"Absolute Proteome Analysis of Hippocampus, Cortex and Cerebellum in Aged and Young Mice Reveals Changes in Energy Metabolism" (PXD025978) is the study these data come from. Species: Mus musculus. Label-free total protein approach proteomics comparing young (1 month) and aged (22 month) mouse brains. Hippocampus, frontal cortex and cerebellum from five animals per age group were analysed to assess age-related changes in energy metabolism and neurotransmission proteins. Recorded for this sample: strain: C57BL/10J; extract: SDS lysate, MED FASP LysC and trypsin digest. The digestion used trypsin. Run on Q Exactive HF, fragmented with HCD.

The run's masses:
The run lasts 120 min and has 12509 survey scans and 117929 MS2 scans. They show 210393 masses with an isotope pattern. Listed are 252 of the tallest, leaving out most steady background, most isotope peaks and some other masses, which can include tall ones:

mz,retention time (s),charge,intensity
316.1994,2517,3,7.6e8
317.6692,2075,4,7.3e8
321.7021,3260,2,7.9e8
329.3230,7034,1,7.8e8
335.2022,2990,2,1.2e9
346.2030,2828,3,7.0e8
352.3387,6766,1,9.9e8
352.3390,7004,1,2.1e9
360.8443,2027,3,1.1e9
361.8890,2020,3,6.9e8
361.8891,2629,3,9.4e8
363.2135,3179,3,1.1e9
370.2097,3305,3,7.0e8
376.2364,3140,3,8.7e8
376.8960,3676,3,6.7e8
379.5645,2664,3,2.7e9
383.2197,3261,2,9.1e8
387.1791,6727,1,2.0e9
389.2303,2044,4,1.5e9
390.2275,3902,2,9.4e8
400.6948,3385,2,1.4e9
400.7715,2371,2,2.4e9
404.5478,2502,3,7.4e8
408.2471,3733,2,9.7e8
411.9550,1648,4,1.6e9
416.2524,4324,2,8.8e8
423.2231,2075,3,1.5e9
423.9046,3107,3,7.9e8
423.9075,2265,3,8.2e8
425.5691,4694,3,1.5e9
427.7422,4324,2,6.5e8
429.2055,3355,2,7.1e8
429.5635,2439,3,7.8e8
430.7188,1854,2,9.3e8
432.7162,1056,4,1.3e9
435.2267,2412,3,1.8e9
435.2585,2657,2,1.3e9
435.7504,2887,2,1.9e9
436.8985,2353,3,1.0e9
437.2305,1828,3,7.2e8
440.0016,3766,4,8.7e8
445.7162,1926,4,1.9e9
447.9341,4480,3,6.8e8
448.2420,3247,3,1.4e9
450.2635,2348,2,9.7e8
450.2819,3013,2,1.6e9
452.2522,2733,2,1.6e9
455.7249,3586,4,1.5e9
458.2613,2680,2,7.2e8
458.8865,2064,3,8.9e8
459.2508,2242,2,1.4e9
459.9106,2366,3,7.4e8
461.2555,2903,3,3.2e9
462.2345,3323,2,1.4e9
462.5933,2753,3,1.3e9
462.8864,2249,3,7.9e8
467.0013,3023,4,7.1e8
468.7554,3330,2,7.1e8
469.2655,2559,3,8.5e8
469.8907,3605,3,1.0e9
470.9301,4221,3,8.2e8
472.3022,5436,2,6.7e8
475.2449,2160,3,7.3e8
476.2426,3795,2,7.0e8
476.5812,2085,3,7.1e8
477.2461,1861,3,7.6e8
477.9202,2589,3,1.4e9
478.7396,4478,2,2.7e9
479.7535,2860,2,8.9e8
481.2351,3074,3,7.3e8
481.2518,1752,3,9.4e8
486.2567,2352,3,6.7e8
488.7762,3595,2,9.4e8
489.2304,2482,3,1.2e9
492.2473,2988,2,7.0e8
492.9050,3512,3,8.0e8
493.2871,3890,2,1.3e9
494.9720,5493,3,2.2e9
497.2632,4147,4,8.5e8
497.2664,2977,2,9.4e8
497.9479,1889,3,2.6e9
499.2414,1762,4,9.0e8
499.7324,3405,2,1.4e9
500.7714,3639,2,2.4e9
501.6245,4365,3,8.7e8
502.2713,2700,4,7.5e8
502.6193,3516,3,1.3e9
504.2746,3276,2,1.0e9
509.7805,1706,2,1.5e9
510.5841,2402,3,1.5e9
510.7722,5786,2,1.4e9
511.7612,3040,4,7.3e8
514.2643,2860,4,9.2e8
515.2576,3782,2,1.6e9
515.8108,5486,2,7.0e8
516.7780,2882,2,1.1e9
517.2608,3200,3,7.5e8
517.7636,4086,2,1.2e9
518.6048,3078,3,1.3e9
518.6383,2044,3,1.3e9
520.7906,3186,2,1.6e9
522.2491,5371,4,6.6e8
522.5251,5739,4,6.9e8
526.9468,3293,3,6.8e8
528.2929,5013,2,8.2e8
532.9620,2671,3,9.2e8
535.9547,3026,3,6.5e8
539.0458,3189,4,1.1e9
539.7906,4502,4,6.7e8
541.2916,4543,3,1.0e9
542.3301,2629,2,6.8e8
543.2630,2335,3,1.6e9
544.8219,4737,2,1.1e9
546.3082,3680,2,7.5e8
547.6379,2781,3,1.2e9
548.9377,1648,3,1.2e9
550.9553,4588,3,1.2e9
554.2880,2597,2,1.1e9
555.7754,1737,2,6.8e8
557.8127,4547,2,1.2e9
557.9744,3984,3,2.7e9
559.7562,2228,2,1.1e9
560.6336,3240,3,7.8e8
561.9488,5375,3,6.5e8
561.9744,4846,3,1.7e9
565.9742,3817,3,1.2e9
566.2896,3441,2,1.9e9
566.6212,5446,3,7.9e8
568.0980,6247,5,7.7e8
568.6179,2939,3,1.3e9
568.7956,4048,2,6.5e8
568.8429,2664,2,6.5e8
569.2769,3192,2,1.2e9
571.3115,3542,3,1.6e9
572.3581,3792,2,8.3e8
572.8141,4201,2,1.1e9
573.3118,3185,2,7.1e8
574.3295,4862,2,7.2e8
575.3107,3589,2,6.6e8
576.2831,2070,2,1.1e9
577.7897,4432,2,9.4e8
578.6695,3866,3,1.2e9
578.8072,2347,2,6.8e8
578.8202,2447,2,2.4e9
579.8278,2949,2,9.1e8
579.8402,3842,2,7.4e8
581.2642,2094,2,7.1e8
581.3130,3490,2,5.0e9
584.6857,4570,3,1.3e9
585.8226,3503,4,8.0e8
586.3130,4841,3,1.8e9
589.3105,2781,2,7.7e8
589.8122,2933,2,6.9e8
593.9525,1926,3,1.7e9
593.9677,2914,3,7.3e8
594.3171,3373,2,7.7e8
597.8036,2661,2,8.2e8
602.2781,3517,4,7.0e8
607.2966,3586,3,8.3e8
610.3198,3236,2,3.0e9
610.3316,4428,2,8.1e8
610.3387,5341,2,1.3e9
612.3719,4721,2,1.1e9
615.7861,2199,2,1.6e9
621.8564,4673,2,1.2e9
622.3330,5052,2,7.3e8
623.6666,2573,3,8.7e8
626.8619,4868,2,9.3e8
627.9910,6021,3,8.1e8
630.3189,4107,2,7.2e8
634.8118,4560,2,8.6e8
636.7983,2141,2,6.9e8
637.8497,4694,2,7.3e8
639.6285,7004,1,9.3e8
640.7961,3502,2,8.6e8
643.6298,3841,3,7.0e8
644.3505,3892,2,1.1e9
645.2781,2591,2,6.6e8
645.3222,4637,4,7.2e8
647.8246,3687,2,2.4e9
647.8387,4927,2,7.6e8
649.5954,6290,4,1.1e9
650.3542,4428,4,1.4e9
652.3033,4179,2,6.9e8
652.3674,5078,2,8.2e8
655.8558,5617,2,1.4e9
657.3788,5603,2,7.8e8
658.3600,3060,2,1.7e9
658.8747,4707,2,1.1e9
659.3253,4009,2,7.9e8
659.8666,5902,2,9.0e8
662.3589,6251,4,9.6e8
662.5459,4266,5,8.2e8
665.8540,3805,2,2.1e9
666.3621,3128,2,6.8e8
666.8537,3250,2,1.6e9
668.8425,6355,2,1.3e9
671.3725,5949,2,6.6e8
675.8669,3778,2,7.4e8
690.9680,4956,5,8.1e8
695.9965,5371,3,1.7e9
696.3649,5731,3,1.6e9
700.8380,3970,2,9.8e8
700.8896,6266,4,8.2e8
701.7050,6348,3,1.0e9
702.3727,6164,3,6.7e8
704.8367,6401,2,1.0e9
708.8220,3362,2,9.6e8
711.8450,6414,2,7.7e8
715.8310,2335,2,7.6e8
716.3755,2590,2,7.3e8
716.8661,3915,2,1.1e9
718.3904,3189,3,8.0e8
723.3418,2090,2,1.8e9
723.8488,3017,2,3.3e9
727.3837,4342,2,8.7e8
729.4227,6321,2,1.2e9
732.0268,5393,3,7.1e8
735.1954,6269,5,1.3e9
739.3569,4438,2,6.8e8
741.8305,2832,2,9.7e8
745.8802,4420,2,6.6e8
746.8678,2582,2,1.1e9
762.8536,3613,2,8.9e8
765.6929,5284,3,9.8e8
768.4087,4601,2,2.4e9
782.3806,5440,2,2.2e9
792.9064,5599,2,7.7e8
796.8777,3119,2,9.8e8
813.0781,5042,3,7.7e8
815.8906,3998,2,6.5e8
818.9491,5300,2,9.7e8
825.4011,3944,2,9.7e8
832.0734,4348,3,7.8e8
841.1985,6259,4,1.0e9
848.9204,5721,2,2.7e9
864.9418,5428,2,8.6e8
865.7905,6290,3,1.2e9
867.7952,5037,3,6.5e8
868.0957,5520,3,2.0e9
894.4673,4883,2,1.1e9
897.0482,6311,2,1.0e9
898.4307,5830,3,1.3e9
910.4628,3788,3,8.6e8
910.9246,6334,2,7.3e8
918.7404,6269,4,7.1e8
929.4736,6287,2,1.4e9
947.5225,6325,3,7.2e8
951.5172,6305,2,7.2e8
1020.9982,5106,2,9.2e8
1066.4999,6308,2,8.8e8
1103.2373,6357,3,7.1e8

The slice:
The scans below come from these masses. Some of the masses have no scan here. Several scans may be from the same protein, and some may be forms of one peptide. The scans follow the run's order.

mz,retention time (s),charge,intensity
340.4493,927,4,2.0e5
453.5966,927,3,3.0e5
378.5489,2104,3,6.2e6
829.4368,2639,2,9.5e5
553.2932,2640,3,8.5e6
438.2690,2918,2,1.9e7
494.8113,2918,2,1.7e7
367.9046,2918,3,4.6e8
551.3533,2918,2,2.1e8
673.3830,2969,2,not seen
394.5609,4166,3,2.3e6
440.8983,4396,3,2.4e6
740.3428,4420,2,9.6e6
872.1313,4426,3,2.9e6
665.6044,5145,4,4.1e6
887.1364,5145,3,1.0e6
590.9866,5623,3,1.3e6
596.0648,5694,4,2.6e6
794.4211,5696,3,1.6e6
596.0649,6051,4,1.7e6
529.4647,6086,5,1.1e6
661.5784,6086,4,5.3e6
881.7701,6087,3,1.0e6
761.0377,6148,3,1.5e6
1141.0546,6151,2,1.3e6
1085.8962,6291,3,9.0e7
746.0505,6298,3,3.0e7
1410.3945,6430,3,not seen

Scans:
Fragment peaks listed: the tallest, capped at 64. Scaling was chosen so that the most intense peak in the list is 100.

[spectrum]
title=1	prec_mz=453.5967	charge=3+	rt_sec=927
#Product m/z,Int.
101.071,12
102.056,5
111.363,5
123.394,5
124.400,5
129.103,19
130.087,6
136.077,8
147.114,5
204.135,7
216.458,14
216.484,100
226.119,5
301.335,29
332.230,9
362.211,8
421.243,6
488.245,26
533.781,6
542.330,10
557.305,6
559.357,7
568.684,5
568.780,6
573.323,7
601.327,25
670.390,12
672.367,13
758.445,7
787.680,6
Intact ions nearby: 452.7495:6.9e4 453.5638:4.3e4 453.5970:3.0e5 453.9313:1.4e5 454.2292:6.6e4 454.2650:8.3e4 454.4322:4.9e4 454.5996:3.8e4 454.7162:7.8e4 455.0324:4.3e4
Best match: ERTTIAQQVKGK (prob. 0.99)
Source protein: Vesicle-fusing ATPase (Nsf, P46460)
Marked peaks:
101.071	immonium Q
102.056	a1+
129.103	y1-H2O+
130.087	y1-NH3+
147.114	y1+
204.135	y2+
332.230	y3+
488.245	b4+
542.330	y5-NH3+
559.357	y5+
601.327	b5+
670.390	y6-NH3+
672.367	b6+
758.445	y7+

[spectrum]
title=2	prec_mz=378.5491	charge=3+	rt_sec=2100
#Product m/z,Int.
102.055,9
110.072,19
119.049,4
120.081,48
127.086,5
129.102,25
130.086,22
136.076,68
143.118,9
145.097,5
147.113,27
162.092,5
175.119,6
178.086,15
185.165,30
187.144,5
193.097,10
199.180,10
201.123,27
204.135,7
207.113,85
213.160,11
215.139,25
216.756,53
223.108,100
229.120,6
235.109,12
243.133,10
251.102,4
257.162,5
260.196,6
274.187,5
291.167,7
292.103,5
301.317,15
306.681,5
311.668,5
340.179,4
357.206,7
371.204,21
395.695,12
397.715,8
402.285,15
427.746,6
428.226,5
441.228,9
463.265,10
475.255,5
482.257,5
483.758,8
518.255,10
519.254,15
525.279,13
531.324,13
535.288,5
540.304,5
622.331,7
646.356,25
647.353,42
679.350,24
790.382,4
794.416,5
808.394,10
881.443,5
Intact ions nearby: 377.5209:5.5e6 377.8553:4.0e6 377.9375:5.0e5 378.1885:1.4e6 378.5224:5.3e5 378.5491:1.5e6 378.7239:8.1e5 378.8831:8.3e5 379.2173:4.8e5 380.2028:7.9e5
Best match: VLLEGPPHSGK (prob. 0.99)
Source protein: Vesicle-fusing ATPase (Nsf, P46460)
Marked peaks:
102.055	immonium E
110.072	immonium H
129.102	y1-H2O+
130.086	y1-NH3+
147.113	y1+
185.165	a2+
204.135	y2+
213.160	b2+
291.167	y3+
311.668	y6++
340.179	y7++
395.695	y8-H2O++
428.226	y4+
525.279	y5+
622.331	y6+
679.350	y7+
790.382	y8-H2O+
808.394	y8+

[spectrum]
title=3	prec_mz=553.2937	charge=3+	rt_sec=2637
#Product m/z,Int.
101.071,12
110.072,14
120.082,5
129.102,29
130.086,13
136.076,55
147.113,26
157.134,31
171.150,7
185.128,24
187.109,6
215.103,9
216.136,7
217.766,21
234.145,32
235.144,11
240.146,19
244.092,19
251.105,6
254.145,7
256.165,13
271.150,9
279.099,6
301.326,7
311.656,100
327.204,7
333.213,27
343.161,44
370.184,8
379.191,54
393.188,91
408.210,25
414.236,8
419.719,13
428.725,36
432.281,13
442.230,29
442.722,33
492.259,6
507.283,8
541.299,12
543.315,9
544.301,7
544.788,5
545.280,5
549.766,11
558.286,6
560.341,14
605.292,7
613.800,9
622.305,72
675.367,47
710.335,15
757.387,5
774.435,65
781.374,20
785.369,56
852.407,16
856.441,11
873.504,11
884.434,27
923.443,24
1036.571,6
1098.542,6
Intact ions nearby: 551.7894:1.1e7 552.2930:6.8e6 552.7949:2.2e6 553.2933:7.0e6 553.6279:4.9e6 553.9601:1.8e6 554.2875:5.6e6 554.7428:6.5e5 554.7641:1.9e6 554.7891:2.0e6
Best match: GGRHVDYVVDQVVSK (prob. 0.99)
Source protein: DNA topoisomerase 2-beta (Top2b, Q64511)
Marked peaks:
101.071	immonium Q
110.072	immonium H
129.102	y1-H2O+
130.086	y1-NH3+
136.076	immonium Y
147.113	y1+
187.109	int VS
215.103	int VD
216.136	y2-H2O+
234.145	y2+
244.092	int DQ
251.105	int DY-CO
254.145	b5++
271.150	b3+
279.099	int DY
311.656	b6++
333.213	y3+
343.161	int VDQ
393.188	b7++
408.210	b4+
414.236	int QVVS
432.281	y4+
442.230	int VVDQ
442.722	b8++
492.259	b9++
507.283	b5+
543.315	y5-NH3+
549.766	b10++
560.341	y5+
613.800	b11++
622.305	b6+
675.367	y6+
774.435	y7+
785.369	b7+
856.441	a8+
873.504	y8+
884.434	b8+
1036.571	y9+
1098.542	b10+
Apparently also in the isolation window: ALAAAGYDVEK [z=2] - b2+ 185.128, b3+ 256.165, b4+ 327.204, y6+ 710.335, y7+ 781.374, y8+ 852.407, y9+ 923.443

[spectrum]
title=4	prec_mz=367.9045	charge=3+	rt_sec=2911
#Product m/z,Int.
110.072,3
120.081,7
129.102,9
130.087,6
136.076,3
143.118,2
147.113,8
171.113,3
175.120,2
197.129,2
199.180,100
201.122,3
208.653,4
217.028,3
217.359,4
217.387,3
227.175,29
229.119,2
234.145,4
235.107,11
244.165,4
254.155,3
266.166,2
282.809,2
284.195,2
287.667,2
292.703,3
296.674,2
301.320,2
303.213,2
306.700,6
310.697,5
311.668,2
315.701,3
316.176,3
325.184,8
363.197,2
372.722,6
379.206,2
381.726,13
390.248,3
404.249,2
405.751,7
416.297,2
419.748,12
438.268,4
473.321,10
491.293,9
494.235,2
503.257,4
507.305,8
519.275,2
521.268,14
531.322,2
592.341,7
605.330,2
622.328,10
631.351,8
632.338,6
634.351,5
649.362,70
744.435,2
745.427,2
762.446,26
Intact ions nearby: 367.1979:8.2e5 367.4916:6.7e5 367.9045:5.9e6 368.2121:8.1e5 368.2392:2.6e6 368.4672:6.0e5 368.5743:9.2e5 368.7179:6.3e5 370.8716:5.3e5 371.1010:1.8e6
Best match: LLIIGTTSRK (prob. 0.99)
Source protein: Vesicle-fusing ATPase (Nsf, P46460)
Marked peaks:
129.102	y1-H2O+
130.087	y1-NH3+
143.118	int IG-CO
147.113	y1+
171.113	int IG
199.180	a2+
227.175	b2+
284.195	int IIG
287.667	y5-H2O++
296.674	y5++
303.213	y2+
316.176	y6-H2O++
325.184	y6++
372.722	y7-H2O++
381.726	y7++
390.248	y3+
438.268	y8++
491.293	y4+
592.341	y5+
631.351	y6-H2O+
632.338	y6-NH3+
649.362	y6+
744.435	y7-H2O+
762.446	y7+

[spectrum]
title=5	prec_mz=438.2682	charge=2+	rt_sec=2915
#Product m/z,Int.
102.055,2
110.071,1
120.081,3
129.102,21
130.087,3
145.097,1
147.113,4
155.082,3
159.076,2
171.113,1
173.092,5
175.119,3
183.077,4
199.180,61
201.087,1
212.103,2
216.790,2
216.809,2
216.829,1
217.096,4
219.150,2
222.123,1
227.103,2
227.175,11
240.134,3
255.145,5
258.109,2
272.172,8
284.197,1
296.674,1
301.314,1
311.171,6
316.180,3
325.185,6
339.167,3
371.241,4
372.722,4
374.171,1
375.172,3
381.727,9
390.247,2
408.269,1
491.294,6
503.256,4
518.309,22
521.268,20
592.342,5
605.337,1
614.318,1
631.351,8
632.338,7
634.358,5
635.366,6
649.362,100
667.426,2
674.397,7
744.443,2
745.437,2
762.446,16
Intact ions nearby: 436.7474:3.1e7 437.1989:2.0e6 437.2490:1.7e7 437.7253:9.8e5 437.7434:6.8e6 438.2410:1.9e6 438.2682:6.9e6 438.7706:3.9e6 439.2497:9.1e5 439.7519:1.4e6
Compared with scan 4, the neutral mass is about 226.17 Da lighter. The two peak together, so the shorter may have broken off the longer in the ion source. The peaks in common include that scan's y3+, y4+, y5+, y5++, y6+, y6++, y7+ and y7++.
Best match: IIGTTSRK (prob. 0.99)
Source protein: Vesicle-fusing ATPase (Nsf, P46460)
Marked peaks:
129.102	y1-H2O+
130.087	y1-NH3+
147.113	y1+
159.076	int GT
171.113	int IG
199.180	a2+
227.175	b2+
284.197	b3+
296.674	y5++
316.180	y6-H2O++
325.185	y6++
372.722	y7-H2O++
381.727	y7++
390.247	y3+
491.294	y4+
592.342	y5+
631.351	y6-H2O+
632.338	y6-NH3+
649.362	y6+
744.443	y7-H2O+
762.446	y7+

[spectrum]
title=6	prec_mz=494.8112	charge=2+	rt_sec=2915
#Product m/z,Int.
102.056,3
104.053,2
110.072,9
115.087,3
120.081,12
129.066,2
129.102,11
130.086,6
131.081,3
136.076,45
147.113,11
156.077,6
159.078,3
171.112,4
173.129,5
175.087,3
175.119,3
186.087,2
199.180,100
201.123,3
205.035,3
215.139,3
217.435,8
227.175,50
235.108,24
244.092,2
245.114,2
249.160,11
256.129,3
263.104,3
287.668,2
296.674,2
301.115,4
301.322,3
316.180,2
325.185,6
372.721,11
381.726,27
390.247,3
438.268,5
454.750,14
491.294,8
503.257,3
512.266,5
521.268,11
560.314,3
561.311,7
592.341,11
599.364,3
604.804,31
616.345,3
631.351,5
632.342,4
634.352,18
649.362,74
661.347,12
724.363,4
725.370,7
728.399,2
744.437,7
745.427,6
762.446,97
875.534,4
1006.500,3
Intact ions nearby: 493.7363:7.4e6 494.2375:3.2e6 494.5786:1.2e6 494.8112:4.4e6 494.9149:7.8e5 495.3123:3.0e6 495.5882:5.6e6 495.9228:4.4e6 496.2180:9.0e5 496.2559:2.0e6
Against scan 4, this peptide measures about 113.08 Da lighter. The two peak together, so the shorter may have broken off the longer in the ion source. Shared peaks include that scan's y4+, y5+, y5++, y6+, y6++, y7+, y7++ and y8++.
Best match: LIIGTTSRK (prob. 0.99)
Source protein: Vesicle-fusing ATPase (Nsf, P46460)
Marked peaks:
129.102	y1-H2O+
130.086	y1-NH3+
131.081	int GT-CO
147.113	y1+
159.078	int GT
171.112	int IG
199.180	a2+
227.175	b2+
287.668	y5-H2O++
296.674	y5++
316.180	y6-H2O++
325.185	y6++
372.721	y7-H2O++
381.726	y7++
390.247	y3+
438.268	y8++
491.294	y4+
592.341	y5+
631.351	y6-H2O+
632.342	y6-NH3+
649.362	y6+
744.437	y7-H2O+
745.427	y7-NH3+
762.446	y7+
875.534	y8+

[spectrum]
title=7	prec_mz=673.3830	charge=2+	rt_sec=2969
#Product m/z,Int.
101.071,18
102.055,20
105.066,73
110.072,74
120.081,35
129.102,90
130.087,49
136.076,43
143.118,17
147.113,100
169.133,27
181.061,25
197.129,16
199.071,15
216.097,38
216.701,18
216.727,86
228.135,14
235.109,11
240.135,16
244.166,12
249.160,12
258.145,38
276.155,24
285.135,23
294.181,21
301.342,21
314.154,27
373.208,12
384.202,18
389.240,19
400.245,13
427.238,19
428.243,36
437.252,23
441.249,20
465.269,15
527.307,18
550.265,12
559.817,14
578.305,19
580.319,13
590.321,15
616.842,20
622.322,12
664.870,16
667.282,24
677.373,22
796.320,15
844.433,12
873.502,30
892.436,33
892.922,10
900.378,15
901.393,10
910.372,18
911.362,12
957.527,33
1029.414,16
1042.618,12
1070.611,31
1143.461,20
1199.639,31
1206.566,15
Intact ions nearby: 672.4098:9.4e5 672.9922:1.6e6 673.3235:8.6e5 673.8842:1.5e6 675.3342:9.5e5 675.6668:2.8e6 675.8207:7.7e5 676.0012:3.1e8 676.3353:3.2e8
Best match: LNNQARFILEK (prob. 0.98)
Source protein: DNA topoisomerase 2-beta (Top2b, Q64511) (or a close relative)
Marked peaks:
101.071	immonium Q
102.055	immonium E
120.081	immonium F
129.102	y1-H2O+
130.087	y1-NH3+
147.113	y1+
228.135	b2+
258.145	y2-H2O+
276.155	y2+
389.240	y3+
559.817	y9++
616.842	y10++
664.870	parent-NH3++
844.433	b7+
957.527	b8+
1042.618	a9+
1070.611	b9+

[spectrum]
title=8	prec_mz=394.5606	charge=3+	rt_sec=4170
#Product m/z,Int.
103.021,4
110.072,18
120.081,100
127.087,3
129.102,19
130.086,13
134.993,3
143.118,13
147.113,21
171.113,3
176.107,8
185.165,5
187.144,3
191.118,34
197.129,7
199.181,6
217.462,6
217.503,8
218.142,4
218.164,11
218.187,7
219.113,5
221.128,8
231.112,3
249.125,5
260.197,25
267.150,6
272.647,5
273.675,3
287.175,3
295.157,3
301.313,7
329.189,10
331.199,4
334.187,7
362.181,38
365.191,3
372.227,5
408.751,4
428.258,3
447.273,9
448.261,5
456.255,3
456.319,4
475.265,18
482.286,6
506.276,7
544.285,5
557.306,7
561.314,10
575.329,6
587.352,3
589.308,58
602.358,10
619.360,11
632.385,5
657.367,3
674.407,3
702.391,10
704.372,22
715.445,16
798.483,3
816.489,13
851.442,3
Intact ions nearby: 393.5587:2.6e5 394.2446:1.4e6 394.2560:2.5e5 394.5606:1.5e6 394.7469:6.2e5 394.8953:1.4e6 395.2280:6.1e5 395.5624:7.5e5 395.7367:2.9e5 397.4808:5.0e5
Best match: AFFTLARDIK (prob. 0.99)
Source protein: Ras-related protein Rab-8A (Rab8a, P55258)
Marked peaks:
120.081	immonium F
129.102	y1-H2O+
130.086	y1-NH3+
147.113	y1+
191.118	a2+
219.113	b2+
260.197	y2+
408.751	y7++
456.255	int LARD
482.286	y8++
602.358	y5+
715.445	y6+
798.483	y7-H2O+
816.489	y7+

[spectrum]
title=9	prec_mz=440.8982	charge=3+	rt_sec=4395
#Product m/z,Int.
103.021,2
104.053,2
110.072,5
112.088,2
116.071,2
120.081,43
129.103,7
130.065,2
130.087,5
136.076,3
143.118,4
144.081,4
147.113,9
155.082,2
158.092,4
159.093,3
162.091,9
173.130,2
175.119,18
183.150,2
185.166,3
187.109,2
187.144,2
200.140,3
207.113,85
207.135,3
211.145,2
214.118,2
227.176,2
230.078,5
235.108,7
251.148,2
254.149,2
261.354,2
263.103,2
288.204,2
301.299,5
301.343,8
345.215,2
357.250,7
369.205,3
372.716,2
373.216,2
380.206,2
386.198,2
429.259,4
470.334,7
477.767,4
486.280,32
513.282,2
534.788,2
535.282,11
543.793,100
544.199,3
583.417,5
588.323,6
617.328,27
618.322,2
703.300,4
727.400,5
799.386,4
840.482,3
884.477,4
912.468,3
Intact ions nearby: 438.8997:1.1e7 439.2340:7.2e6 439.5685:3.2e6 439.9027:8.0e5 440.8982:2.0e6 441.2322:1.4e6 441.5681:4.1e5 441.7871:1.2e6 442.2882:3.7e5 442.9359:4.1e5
Best match: SFDNIRNWIR (prob. 0.99)
Source protein: Ras-related protein Rab-8A (Rab8a, P55258)
Marked peaks:
112.088	immonium R-NH3
120.081	immonium F
158.092	y1-NH3+
159.093	immonium W
175.119	y1+
207.113	a2+
230.078	int DN
235.108	b2+
263.103	int FD
288.204	y2+
372.716	y5++
429.259	y6++
477.767	y7-NH3++
486.280	y7++
534.788	y8-H2O++
535.282	y8-NH3++
543.793	y8++
588.323	y4+
617.328	y9++
727.400	y5-NH3+
840.482	y6-NH3+

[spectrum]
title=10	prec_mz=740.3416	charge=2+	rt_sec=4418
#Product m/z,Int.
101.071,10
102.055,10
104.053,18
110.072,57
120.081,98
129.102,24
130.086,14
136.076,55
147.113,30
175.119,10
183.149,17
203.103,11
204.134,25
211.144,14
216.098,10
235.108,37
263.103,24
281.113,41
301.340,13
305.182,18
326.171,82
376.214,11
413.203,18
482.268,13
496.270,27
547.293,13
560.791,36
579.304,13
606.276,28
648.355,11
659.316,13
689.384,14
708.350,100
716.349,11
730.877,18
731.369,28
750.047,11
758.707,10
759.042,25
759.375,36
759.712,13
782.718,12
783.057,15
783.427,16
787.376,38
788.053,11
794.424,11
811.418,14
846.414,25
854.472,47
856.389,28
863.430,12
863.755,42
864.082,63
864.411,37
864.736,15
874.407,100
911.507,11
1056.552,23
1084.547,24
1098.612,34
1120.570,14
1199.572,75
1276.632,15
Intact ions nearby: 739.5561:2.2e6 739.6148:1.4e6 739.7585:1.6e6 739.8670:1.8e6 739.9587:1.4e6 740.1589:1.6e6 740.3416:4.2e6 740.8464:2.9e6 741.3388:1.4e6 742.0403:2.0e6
Best match: LMREEGASPLDFD (prob. 0.99)
Source protein: Vesicle-fusing ATPase (Nsf, P46460)
Marked peaks:
102.055	immonium E
104.053	immonium M
120.081	immonium F
216.098	int GAS
263.103	y2-H2O+
281.113	y2+
326.171	int PLD
413.203	int SPLD
606.276	y5+
659.316	b5+
787.376	b7+
846.414	a8+
856.389	b8-H2O+
874.407	b8+
1056.552	a10+
1084.547	b10+
1199.572	b11+

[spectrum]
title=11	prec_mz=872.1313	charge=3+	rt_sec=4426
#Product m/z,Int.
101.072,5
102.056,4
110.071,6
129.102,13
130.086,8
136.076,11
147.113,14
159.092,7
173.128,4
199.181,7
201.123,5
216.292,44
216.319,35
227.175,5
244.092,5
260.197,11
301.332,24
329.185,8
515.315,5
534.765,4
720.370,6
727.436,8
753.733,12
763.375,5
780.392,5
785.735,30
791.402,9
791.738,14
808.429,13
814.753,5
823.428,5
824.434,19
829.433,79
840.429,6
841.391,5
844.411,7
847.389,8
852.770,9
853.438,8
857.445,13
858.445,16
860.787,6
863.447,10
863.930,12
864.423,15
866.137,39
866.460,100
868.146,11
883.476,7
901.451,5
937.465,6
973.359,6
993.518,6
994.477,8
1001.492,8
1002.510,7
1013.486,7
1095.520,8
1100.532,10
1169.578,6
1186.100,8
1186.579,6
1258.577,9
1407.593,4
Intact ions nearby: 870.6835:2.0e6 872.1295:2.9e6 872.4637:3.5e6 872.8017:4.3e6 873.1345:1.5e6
Best match: unknown

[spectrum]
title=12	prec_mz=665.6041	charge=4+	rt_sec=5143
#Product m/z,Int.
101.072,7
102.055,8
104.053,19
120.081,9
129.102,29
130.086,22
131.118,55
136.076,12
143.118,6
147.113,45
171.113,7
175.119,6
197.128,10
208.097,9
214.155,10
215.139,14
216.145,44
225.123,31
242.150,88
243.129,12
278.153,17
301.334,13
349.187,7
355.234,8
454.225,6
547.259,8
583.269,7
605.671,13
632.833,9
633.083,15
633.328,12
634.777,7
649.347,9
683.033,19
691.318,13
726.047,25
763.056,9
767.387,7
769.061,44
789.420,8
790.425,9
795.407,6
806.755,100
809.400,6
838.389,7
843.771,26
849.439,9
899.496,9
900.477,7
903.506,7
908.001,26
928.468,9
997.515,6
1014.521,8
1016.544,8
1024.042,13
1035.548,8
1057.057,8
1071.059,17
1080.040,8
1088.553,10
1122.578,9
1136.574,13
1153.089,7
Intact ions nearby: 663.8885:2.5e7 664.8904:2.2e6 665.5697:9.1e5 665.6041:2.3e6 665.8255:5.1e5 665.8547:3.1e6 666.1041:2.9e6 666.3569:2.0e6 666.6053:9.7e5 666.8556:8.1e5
Best match: LQLEETMPSPYGRRIVPEITAMK (prob. 0.99)
Source protein: DNA topoisomerase 2-beta (Top2b, Q64511)
Marked peaks:
101.072	immonium Q
102.055	immonium E
104.053	immonium M
129.102	y1-H2O+
130.086	y1-NH3+
136.076	immonium Y
147.113	y1+
197.128	int VP
214.155	a2+
215.139	int IT
225.123	b2-NH3+
242.150	b2+
278.153	y2+
349.187	y3+
355.234	b3+
605.671	y16+++
649.347	y17+++
683.033	y18+++
726.047	y19+++
769.061	y20+++
789.420	y7+
806.755	y21+++
849.439	y22+++
899.496	y16-NH3++
908.001	y16++
1024.042	y18++
1153.089	y20++

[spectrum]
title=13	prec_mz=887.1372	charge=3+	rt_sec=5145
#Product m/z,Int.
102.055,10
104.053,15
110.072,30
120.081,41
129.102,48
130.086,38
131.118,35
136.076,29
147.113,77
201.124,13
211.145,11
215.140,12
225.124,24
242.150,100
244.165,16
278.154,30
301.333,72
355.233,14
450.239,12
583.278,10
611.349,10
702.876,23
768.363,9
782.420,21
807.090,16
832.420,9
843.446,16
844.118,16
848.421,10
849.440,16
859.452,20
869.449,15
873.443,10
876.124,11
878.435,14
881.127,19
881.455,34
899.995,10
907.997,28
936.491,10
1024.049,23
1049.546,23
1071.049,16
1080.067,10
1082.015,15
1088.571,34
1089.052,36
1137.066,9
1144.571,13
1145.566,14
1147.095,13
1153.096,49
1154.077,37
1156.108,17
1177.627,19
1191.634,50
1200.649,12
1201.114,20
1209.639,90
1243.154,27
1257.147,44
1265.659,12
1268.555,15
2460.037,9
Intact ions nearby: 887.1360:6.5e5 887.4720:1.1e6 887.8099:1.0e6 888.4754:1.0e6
Same neutral mass as scan 12, in a different charge state and at about the same time. Recurring here: scan 12's b2+, b3+, y1+, y2+, y16++, y18++, y20++ and y22+++.
Best match: LQLEETMPSPYGRRIVPEITAMK (prob. 0.90)
Source protein: DNA topoisomerase 2-beta (Top2b, Q64511)
Marked peaks:
102.055	immonium E
104.053	immonium M
129.102	y1-H2O+
130.086	y1-NH3+
136.076	immonium Y
147.113	y1+
215.140	int IT
225.124	b2-NH3+
242.150	b2+
278.154	y2+
355.233	b3+
450.239	y4+
849.440	y22+++
881.127	parent-H2O+++
881.455	parent-NH3+++
907.997	y16++
1024.049	y18++
1080.067	y19-NH3++
1088.571	y19++
1144.571	y20-NH3++
1147.095	b20-H2O++
1153.096	y20++
1156.108	b20++
1191.634	b21++
1201.114	y21-NH3++
1209.639	y21++
1257.147	b22++

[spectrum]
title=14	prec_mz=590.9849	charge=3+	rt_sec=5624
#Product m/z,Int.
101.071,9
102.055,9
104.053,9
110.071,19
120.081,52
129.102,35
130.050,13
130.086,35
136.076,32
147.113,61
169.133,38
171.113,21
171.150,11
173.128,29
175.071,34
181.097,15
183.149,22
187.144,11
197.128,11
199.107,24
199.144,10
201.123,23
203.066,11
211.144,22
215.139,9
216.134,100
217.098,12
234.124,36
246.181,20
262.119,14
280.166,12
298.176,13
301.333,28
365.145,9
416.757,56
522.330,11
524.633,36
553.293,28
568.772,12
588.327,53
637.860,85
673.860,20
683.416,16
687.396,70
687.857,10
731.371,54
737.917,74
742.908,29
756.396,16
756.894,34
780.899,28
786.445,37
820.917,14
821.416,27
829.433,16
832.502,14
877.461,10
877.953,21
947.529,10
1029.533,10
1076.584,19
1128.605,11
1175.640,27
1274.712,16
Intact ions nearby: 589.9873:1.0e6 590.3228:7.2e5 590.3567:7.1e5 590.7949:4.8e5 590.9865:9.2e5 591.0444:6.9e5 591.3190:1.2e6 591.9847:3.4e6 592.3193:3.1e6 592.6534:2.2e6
Best match: LPVN(deam)GFRSYVDLYVK (prob. 0.98)
Source protein: DNA topoisomerase 2-beta (Top2b, Q64511)
Marked peaks:
120.081	immonium F
129.102	y1-H2O+
130.086	y1-NH3+
136.076	immonium Y
147.113	y1+
183.149	a2+
211.144	b2+
246.181	y2+
522.330	y4+
553.293	y14+++
673.860	y11++
731.371	y12++
780.899	y13++
820.917	y14-NH3++
821.416	y14-NH3++ M+1
829.433	y14++

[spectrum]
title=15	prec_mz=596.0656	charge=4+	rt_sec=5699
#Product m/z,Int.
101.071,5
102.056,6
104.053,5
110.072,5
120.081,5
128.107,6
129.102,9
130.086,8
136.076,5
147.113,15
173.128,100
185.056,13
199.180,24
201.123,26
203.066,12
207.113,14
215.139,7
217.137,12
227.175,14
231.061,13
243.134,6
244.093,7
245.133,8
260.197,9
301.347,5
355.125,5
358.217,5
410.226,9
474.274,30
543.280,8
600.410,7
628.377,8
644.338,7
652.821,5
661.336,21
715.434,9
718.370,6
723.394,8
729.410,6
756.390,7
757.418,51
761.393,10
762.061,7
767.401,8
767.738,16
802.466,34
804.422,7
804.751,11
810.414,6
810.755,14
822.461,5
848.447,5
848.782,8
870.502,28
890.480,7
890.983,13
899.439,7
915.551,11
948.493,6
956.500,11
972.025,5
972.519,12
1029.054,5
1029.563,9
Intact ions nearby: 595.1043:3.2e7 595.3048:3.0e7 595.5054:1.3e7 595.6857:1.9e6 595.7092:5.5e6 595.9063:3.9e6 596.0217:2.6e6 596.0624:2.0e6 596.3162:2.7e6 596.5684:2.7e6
Best match: LLMLIEM(ox)SLQMDPEYRVRK (prob. 0.85)
Source protein: Vesicle-fusing ATPase (Nsf, P46460)
Marked peaks:
101.071	immonium Q
102.056	immonium E
104.053	immonium M
129.102	y1-H2O+
130.086	y1-NH3+
136.076	immonium Y
147.113	y1+
199.180	a2+
227.175	b2+
358.217	b3+
474.274	y7++
652.821	y10-NH3++
661.336	y10++
761.393	y12++
899.439	y14++
Apparently also in the isolation window: ISRGTIEILSDVQLIK [z=3] - b2+ 201.123, y2+ 260.197, y5+ 600.410, b6+ 628.377, y6+ 715.434, b7+ 757.418, y7+ 802.466, b8+ 870.502, y8+ 915.551

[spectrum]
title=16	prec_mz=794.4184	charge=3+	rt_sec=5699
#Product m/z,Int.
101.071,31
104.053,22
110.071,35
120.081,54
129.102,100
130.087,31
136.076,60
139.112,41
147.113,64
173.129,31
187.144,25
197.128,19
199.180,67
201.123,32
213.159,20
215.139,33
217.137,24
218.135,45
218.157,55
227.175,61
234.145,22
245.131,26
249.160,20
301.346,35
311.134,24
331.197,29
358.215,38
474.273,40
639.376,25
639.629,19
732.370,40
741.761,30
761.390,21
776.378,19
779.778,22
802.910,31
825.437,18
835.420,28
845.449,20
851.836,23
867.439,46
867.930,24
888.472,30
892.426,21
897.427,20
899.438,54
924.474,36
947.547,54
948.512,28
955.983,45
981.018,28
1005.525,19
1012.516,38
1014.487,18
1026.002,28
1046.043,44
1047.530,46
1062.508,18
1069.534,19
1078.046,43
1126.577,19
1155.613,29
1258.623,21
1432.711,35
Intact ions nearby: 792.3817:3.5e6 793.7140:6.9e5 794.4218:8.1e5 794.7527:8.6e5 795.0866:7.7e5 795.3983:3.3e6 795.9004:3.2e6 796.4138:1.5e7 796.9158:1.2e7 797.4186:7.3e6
The same neutral mass as scan 15, in a different charge state and at about the same time. The peaks in common include that scan's b2+, b3+, y1+, y7++, y12++ and y14++.
Best match: LLMLIEM(ox)SLQMDPEYRVRK (prob. 0.85); LLMLIEMSLQM(ox)DPEYRVRK (prob. 0.05)
Source protein: Vesicle-fusing ATPase (Nsf, P46460)
Marked peaks (best match):
101.071	immonium Q
104.053	immonium M
129.102	y1-H2O+
130.087	y1-NH3+
136.076	immonium Y
147.113	y1+
199.180	a2+
227.175	b2+
358.215	b3+
474.273	y7++
761.390	y12++
867.439	y14-CH4SO++
899.438	y14++
947.547	y7+
955.983	y15++
1012.516	y16++
1046.043	y17-CH4SO++
1069.534	y17-NH3++
1078.046	y17++

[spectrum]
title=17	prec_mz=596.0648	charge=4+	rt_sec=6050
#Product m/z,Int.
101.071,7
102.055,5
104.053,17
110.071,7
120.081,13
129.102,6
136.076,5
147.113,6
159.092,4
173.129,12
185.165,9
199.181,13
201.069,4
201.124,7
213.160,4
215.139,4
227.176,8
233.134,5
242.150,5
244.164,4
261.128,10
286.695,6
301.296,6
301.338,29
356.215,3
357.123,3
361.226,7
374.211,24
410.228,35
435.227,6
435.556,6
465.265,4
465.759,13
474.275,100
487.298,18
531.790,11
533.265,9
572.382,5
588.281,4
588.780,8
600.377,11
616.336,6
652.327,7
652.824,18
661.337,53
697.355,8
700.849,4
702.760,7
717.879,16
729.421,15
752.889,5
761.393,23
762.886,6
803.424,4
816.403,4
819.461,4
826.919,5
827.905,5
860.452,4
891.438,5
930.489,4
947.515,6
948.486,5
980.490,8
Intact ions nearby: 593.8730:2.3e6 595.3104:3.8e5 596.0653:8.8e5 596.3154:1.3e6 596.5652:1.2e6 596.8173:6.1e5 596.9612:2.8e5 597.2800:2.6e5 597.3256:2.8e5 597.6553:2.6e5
The same precursor as scan 15, but 6 min later. A modification may sit on another residue here, which would move the fragments between the two sites. Recurring here: scan 15's b2+, y1+, y7++, y10++ and y12++.
Best match: LLM(ox)LIEMSLQMDPEYRVRK (prob. 0.99)
Source protein: Vesicle-fusing ATPase (Nsf, P46460)
Marked peaks:
101.071	immonium Q
102.055	immonium E
104.053	immonium M
129.102	y1-H2O+
136.076	immonium Y
147.113	y1+
173.129	int SL-CO
199.181	a2+
201.124	int SL
227.176	b2+
233.134	int LM(ox)-CO
242.150	int LQ
261.128	int LM(ox)
356.215	int LIE
361.226	y5++
374.211	b3+
465.265	y7-H2O++
465.759	y7-NH3++
474.275	y7++
487.298	b4+
531.790	y8++
572.382	a5+
600.377	b5+
652.327	y10-H2O++
652.824	y10-NH3++
661.337	y10++
717.879	y11++
729.421	b6+
752.889	y12-NH3++
761.393	y12++
826.919	y13++
860.452	b7+
891.438	y14++

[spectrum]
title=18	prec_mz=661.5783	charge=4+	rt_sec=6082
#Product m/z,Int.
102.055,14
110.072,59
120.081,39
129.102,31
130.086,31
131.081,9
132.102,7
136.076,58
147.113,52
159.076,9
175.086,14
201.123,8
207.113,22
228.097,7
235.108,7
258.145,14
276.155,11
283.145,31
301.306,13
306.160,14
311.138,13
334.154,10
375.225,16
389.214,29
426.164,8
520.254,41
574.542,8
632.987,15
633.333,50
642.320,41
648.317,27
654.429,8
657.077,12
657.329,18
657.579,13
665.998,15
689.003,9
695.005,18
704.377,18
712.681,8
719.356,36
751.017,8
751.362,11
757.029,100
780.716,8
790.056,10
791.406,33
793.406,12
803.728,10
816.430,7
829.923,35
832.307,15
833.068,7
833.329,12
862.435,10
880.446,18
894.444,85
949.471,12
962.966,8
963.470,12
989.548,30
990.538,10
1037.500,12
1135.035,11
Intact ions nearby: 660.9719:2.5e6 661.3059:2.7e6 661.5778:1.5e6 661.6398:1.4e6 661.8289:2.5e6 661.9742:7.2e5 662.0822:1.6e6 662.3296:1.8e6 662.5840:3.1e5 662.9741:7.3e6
Best match: SFDNIRNWIRNIEEHASADVEK (prob. 0.90)
Source protein: Ras-related protein Rab-8A (Rab8a, P55258)
Marked peaks:
102.055	immonium E
110.072	immonium H
120.081	immonium F
129.102	y1-H2O+
130.086	y1-NH3+
131.081	int AS-CO
147.113	y1+
159.076	int AS
207.113	a2+
235.108	b2+
258.145	y2-H2O+
276.155	y2+
375.225	y3+
642.320	b15+++
648.317	y6+
657.077	parent-H2O++++
657.329	parent-NH3++++
657.579	parent-NH3++++ M+1
665.998	b16+++
695.005	b17+++
719.356	y7+
757.029	b19+++
790.056	b20+++
803.728	y20+++
829.923	b13++
833.068	b21+++
894.444	b14++
962.966	b15++
963.470	b15++ M+1
1135.035	b19++
Apparently also in the isolation window: YFDSFGDLSSASAIMGNAK [z=3] - b2+ 311.138, y4+ 389.214, b3+ 426.164, y5+ 520.254, y7+ 704.377, y8+ 791.406, y10+ 949.471

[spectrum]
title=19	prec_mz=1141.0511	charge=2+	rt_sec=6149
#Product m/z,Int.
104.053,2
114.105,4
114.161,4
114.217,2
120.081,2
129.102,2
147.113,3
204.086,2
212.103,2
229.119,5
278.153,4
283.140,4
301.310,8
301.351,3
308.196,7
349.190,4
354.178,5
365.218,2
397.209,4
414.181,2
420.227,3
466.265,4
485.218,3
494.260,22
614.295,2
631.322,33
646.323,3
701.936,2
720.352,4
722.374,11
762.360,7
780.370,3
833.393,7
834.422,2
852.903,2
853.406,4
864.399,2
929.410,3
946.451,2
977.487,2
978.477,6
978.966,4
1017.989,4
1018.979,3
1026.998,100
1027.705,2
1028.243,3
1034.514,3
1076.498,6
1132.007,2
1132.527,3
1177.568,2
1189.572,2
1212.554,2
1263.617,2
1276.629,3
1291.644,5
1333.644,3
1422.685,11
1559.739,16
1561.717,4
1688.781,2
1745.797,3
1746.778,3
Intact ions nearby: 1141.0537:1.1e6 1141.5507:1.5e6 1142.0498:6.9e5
Best match: VEPPLGEPEGSLGWAMPNAAMK (prob. 0.99)
Source protein: Ras-related GTP-binding protein B (Rragb, Q6NTA4)
Marked peaks:
104.053	immonium M
129.102	y1-H2O+
147.113	y1+
212.103	int PN
229.119	b2+
278.153	y2+
283.140	int PNA
308.196	int PPL
349.190	y3+
354.178	int PNAA
365.218	int PPLG
397.209	int PLGE
414.181	int AMPN
420.227	y4+
485.218	int PNAAM
494.260	int PPLGE
614.295	y6-NH3+
631.322	y6+
722.374	b7+
762.360	y7+
780.370	y15++
833.393	y8+
864.399	y17-H2O++
978.477	y19++
1017.989	y20-H2O++
1026.998	y20++
1076.498	y10+
1132.527	parent-NH3++
1189.572	y11+
1276.629	y12+
1333.644	y13+
1559.739	y15+
1688.781	y16+
1745.797	y17+

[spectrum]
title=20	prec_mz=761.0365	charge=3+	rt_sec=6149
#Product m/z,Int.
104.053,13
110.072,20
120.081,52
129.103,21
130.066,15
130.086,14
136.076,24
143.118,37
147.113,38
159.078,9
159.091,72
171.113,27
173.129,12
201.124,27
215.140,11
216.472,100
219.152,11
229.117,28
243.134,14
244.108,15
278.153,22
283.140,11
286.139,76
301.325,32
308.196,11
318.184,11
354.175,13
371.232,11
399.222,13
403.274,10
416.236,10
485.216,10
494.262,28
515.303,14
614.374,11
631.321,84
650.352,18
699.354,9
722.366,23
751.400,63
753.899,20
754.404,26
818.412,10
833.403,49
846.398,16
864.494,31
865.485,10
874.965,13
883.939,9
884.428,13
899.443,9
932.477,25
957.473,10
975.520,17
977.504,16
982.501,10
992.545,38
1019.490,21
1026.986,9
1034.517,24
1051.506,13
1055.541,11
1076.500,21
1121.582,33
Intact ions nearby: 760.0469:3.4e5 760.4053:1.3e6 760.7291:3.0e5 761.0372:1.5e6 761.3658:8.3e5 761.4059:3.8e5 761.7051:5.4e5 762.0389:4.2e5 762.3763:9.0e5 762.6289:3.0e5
Same neutral mass as scan 19, in a different charge state and at about the same time. Recurring here: that scan's b2+, b7+, y1+, y2+, y6+, y8+, y10+ and y20++.
Best match: VEPPLGEPEGSLGWAMPNAAMK (prob. 0.90)
Source protein: Ras-related GTP-binding protein B (Rragb, Q6NTA4)
Marked peaks:
104.053	immonium M
129.103	y1-H2O+
130.086	y1-NH3+
147.113	y1+
159.091	immonium W
201.124	a2+
229.117	b2+
278.153	y2+
283.140	int PNA
308.196	int PPL
354.175	int PNAA
485.216	int PNAAM
494.262	int PPLGE
631.321	y6+
722.366	b7+
833.403	y8+
1019.490	y9+
1026.986	y20++
1076.500	y10+

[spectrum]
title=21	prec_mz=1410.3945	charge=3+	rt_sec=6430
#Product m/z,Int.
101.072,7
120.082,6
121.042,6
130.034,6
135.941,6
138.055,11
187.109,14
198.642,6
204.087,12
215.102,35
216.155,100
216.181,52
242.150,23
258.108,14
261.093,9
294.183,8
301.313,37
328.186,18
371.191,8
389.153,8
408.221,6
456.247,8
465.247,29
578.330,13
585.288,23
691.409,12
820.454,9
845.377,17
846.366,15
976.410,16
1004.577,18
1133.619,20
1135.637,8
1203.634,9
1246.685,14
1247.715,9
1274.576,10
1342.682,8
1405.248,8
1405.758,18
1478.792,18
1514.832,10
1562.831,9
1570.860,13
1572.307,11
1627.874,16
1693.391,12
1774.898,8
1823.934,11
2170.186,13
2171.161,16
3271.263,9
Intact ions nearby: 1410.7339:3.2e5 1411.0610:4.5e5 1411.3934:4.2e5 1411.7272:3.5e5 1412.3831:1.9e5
Best match: DVLQEMEMLNAFSTTIHVPNIATGEQLLEALELLGNFK (prob. 0.99)
Source protein: Vesicle-fusing ATPase (Nsf, P46460)
Marked peaks:
101.072	immonium Q
120.082	immonium F
187.109	a2+
215.102	b2+
294.183	y2+
328.186	b3+
371.191	int LQE
408.221	y3+
456.247	b4+
465.247	y4+
578.330	y5+
585.288	b5+
691.409	y6+
820.454	y7+
845.377	b7+
976.410	b8+
1004.577	y9+
1133.619	y10+
1203.634	y22++
1246.685	y11+
1274.576	b11+
1570.860	y29++
2170.186	y20+

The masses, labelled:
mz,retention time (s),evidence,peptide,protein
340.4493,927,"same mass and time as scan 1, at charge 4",ERTTIAQQVKGK,Nsf
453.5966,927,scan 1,ERTTIAQQVKGK,Nsf
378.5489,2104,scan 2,VLLEGPPHSGK,Nsf
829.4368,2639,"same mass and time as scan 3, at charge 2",GGRHVDYVVDQVVSK,Top2b
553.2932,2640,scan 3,GGRHVDYVVDQVVSK,Top2b
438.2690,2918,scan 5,IIGTTSRK,Nsf
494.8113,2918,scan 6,LIIGTTSRK,Nsf
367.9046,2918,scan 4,LLIIGTTSRK,Nsf
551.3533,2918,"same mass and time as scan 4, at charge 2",LLIIGTTSRK,Nsf
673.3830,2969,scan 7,LNNQARFILEK,Top2b (or a close relative)
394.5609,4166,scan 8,AFFTLARDIK,Rab8a
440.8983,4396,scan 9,SFDNIRNWIR,Rab8a
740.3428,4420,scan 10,LMREEGASPLDFD,Nsf
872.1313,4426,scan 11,not assigned,-
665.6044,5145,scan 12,LQLEETMPSPYGRRIVPEITAMK,Top2b
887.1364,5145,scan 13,LQLEETMPSPYGRRIVPEITAMK,Top2b
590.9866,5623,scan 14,LPVN(deam)GFRSYVDLYVK,Top2b
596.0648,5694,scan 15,LLMLIEM(ox)SLQMDPEYRVRK,Nsf
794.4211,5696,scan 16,LLMLIEM(ox)SLQMDPEYRVRK (site uncertain),Nsf
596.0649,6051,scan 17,LLM(ox)LIEMSLQMDPEYRVRK,Nsf
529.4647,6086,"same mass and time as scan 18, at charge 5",SFDNIRNWIRNIEEHASADVEK,Rab8a
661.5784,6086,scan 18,SFDNIRNWIRNIEEHASADVEK,Rab8a
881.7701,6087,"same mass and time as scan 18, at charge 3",SFDNIRNWIRNIEEHASADVEK,Rab8a
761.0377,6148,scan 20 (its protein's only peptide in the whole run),VEPPLGEPEGSLGWAMPNAAMK,Rragb (rests on one peptide)
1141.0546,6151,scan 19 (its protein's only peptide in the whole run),VEPPLGEPEGSLGWAMPNAAMK,Rragb (rests on one peptide)
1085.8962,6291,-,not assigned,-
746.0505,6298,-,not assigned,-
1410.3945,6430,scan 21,DVLQEMEMLNAFSTTIHVPNIATGEQLLEALELLGNFK,Nsf

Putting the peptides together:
- Scans 1, 2, 4, 5, 6, 10, 15, 16, 17 and 21: 8 peptides of Vesicle-fusing ATPase (Nsf, P46460). These scans cover residues 539-549, 640-687, 690-701, 710-728 and 732-744 of its 744 residues.
- Scans 3, 7, 12, 13 and 14: 4 peptides of DNA topoisomerase 2-beta (Top2b, Q64511). These scans cover residues 271-285, 331-345, 1057-1067 and 1216-1238 of its 1612 residues. 1 of the peptides could also come from a close relative.
- Scans 8, 9 and 18: 3 peptides of Ras-related protein Rab-8A (Rab8a, P55258). These scans cover residues 95-116 and 161-170 of its 207 residues.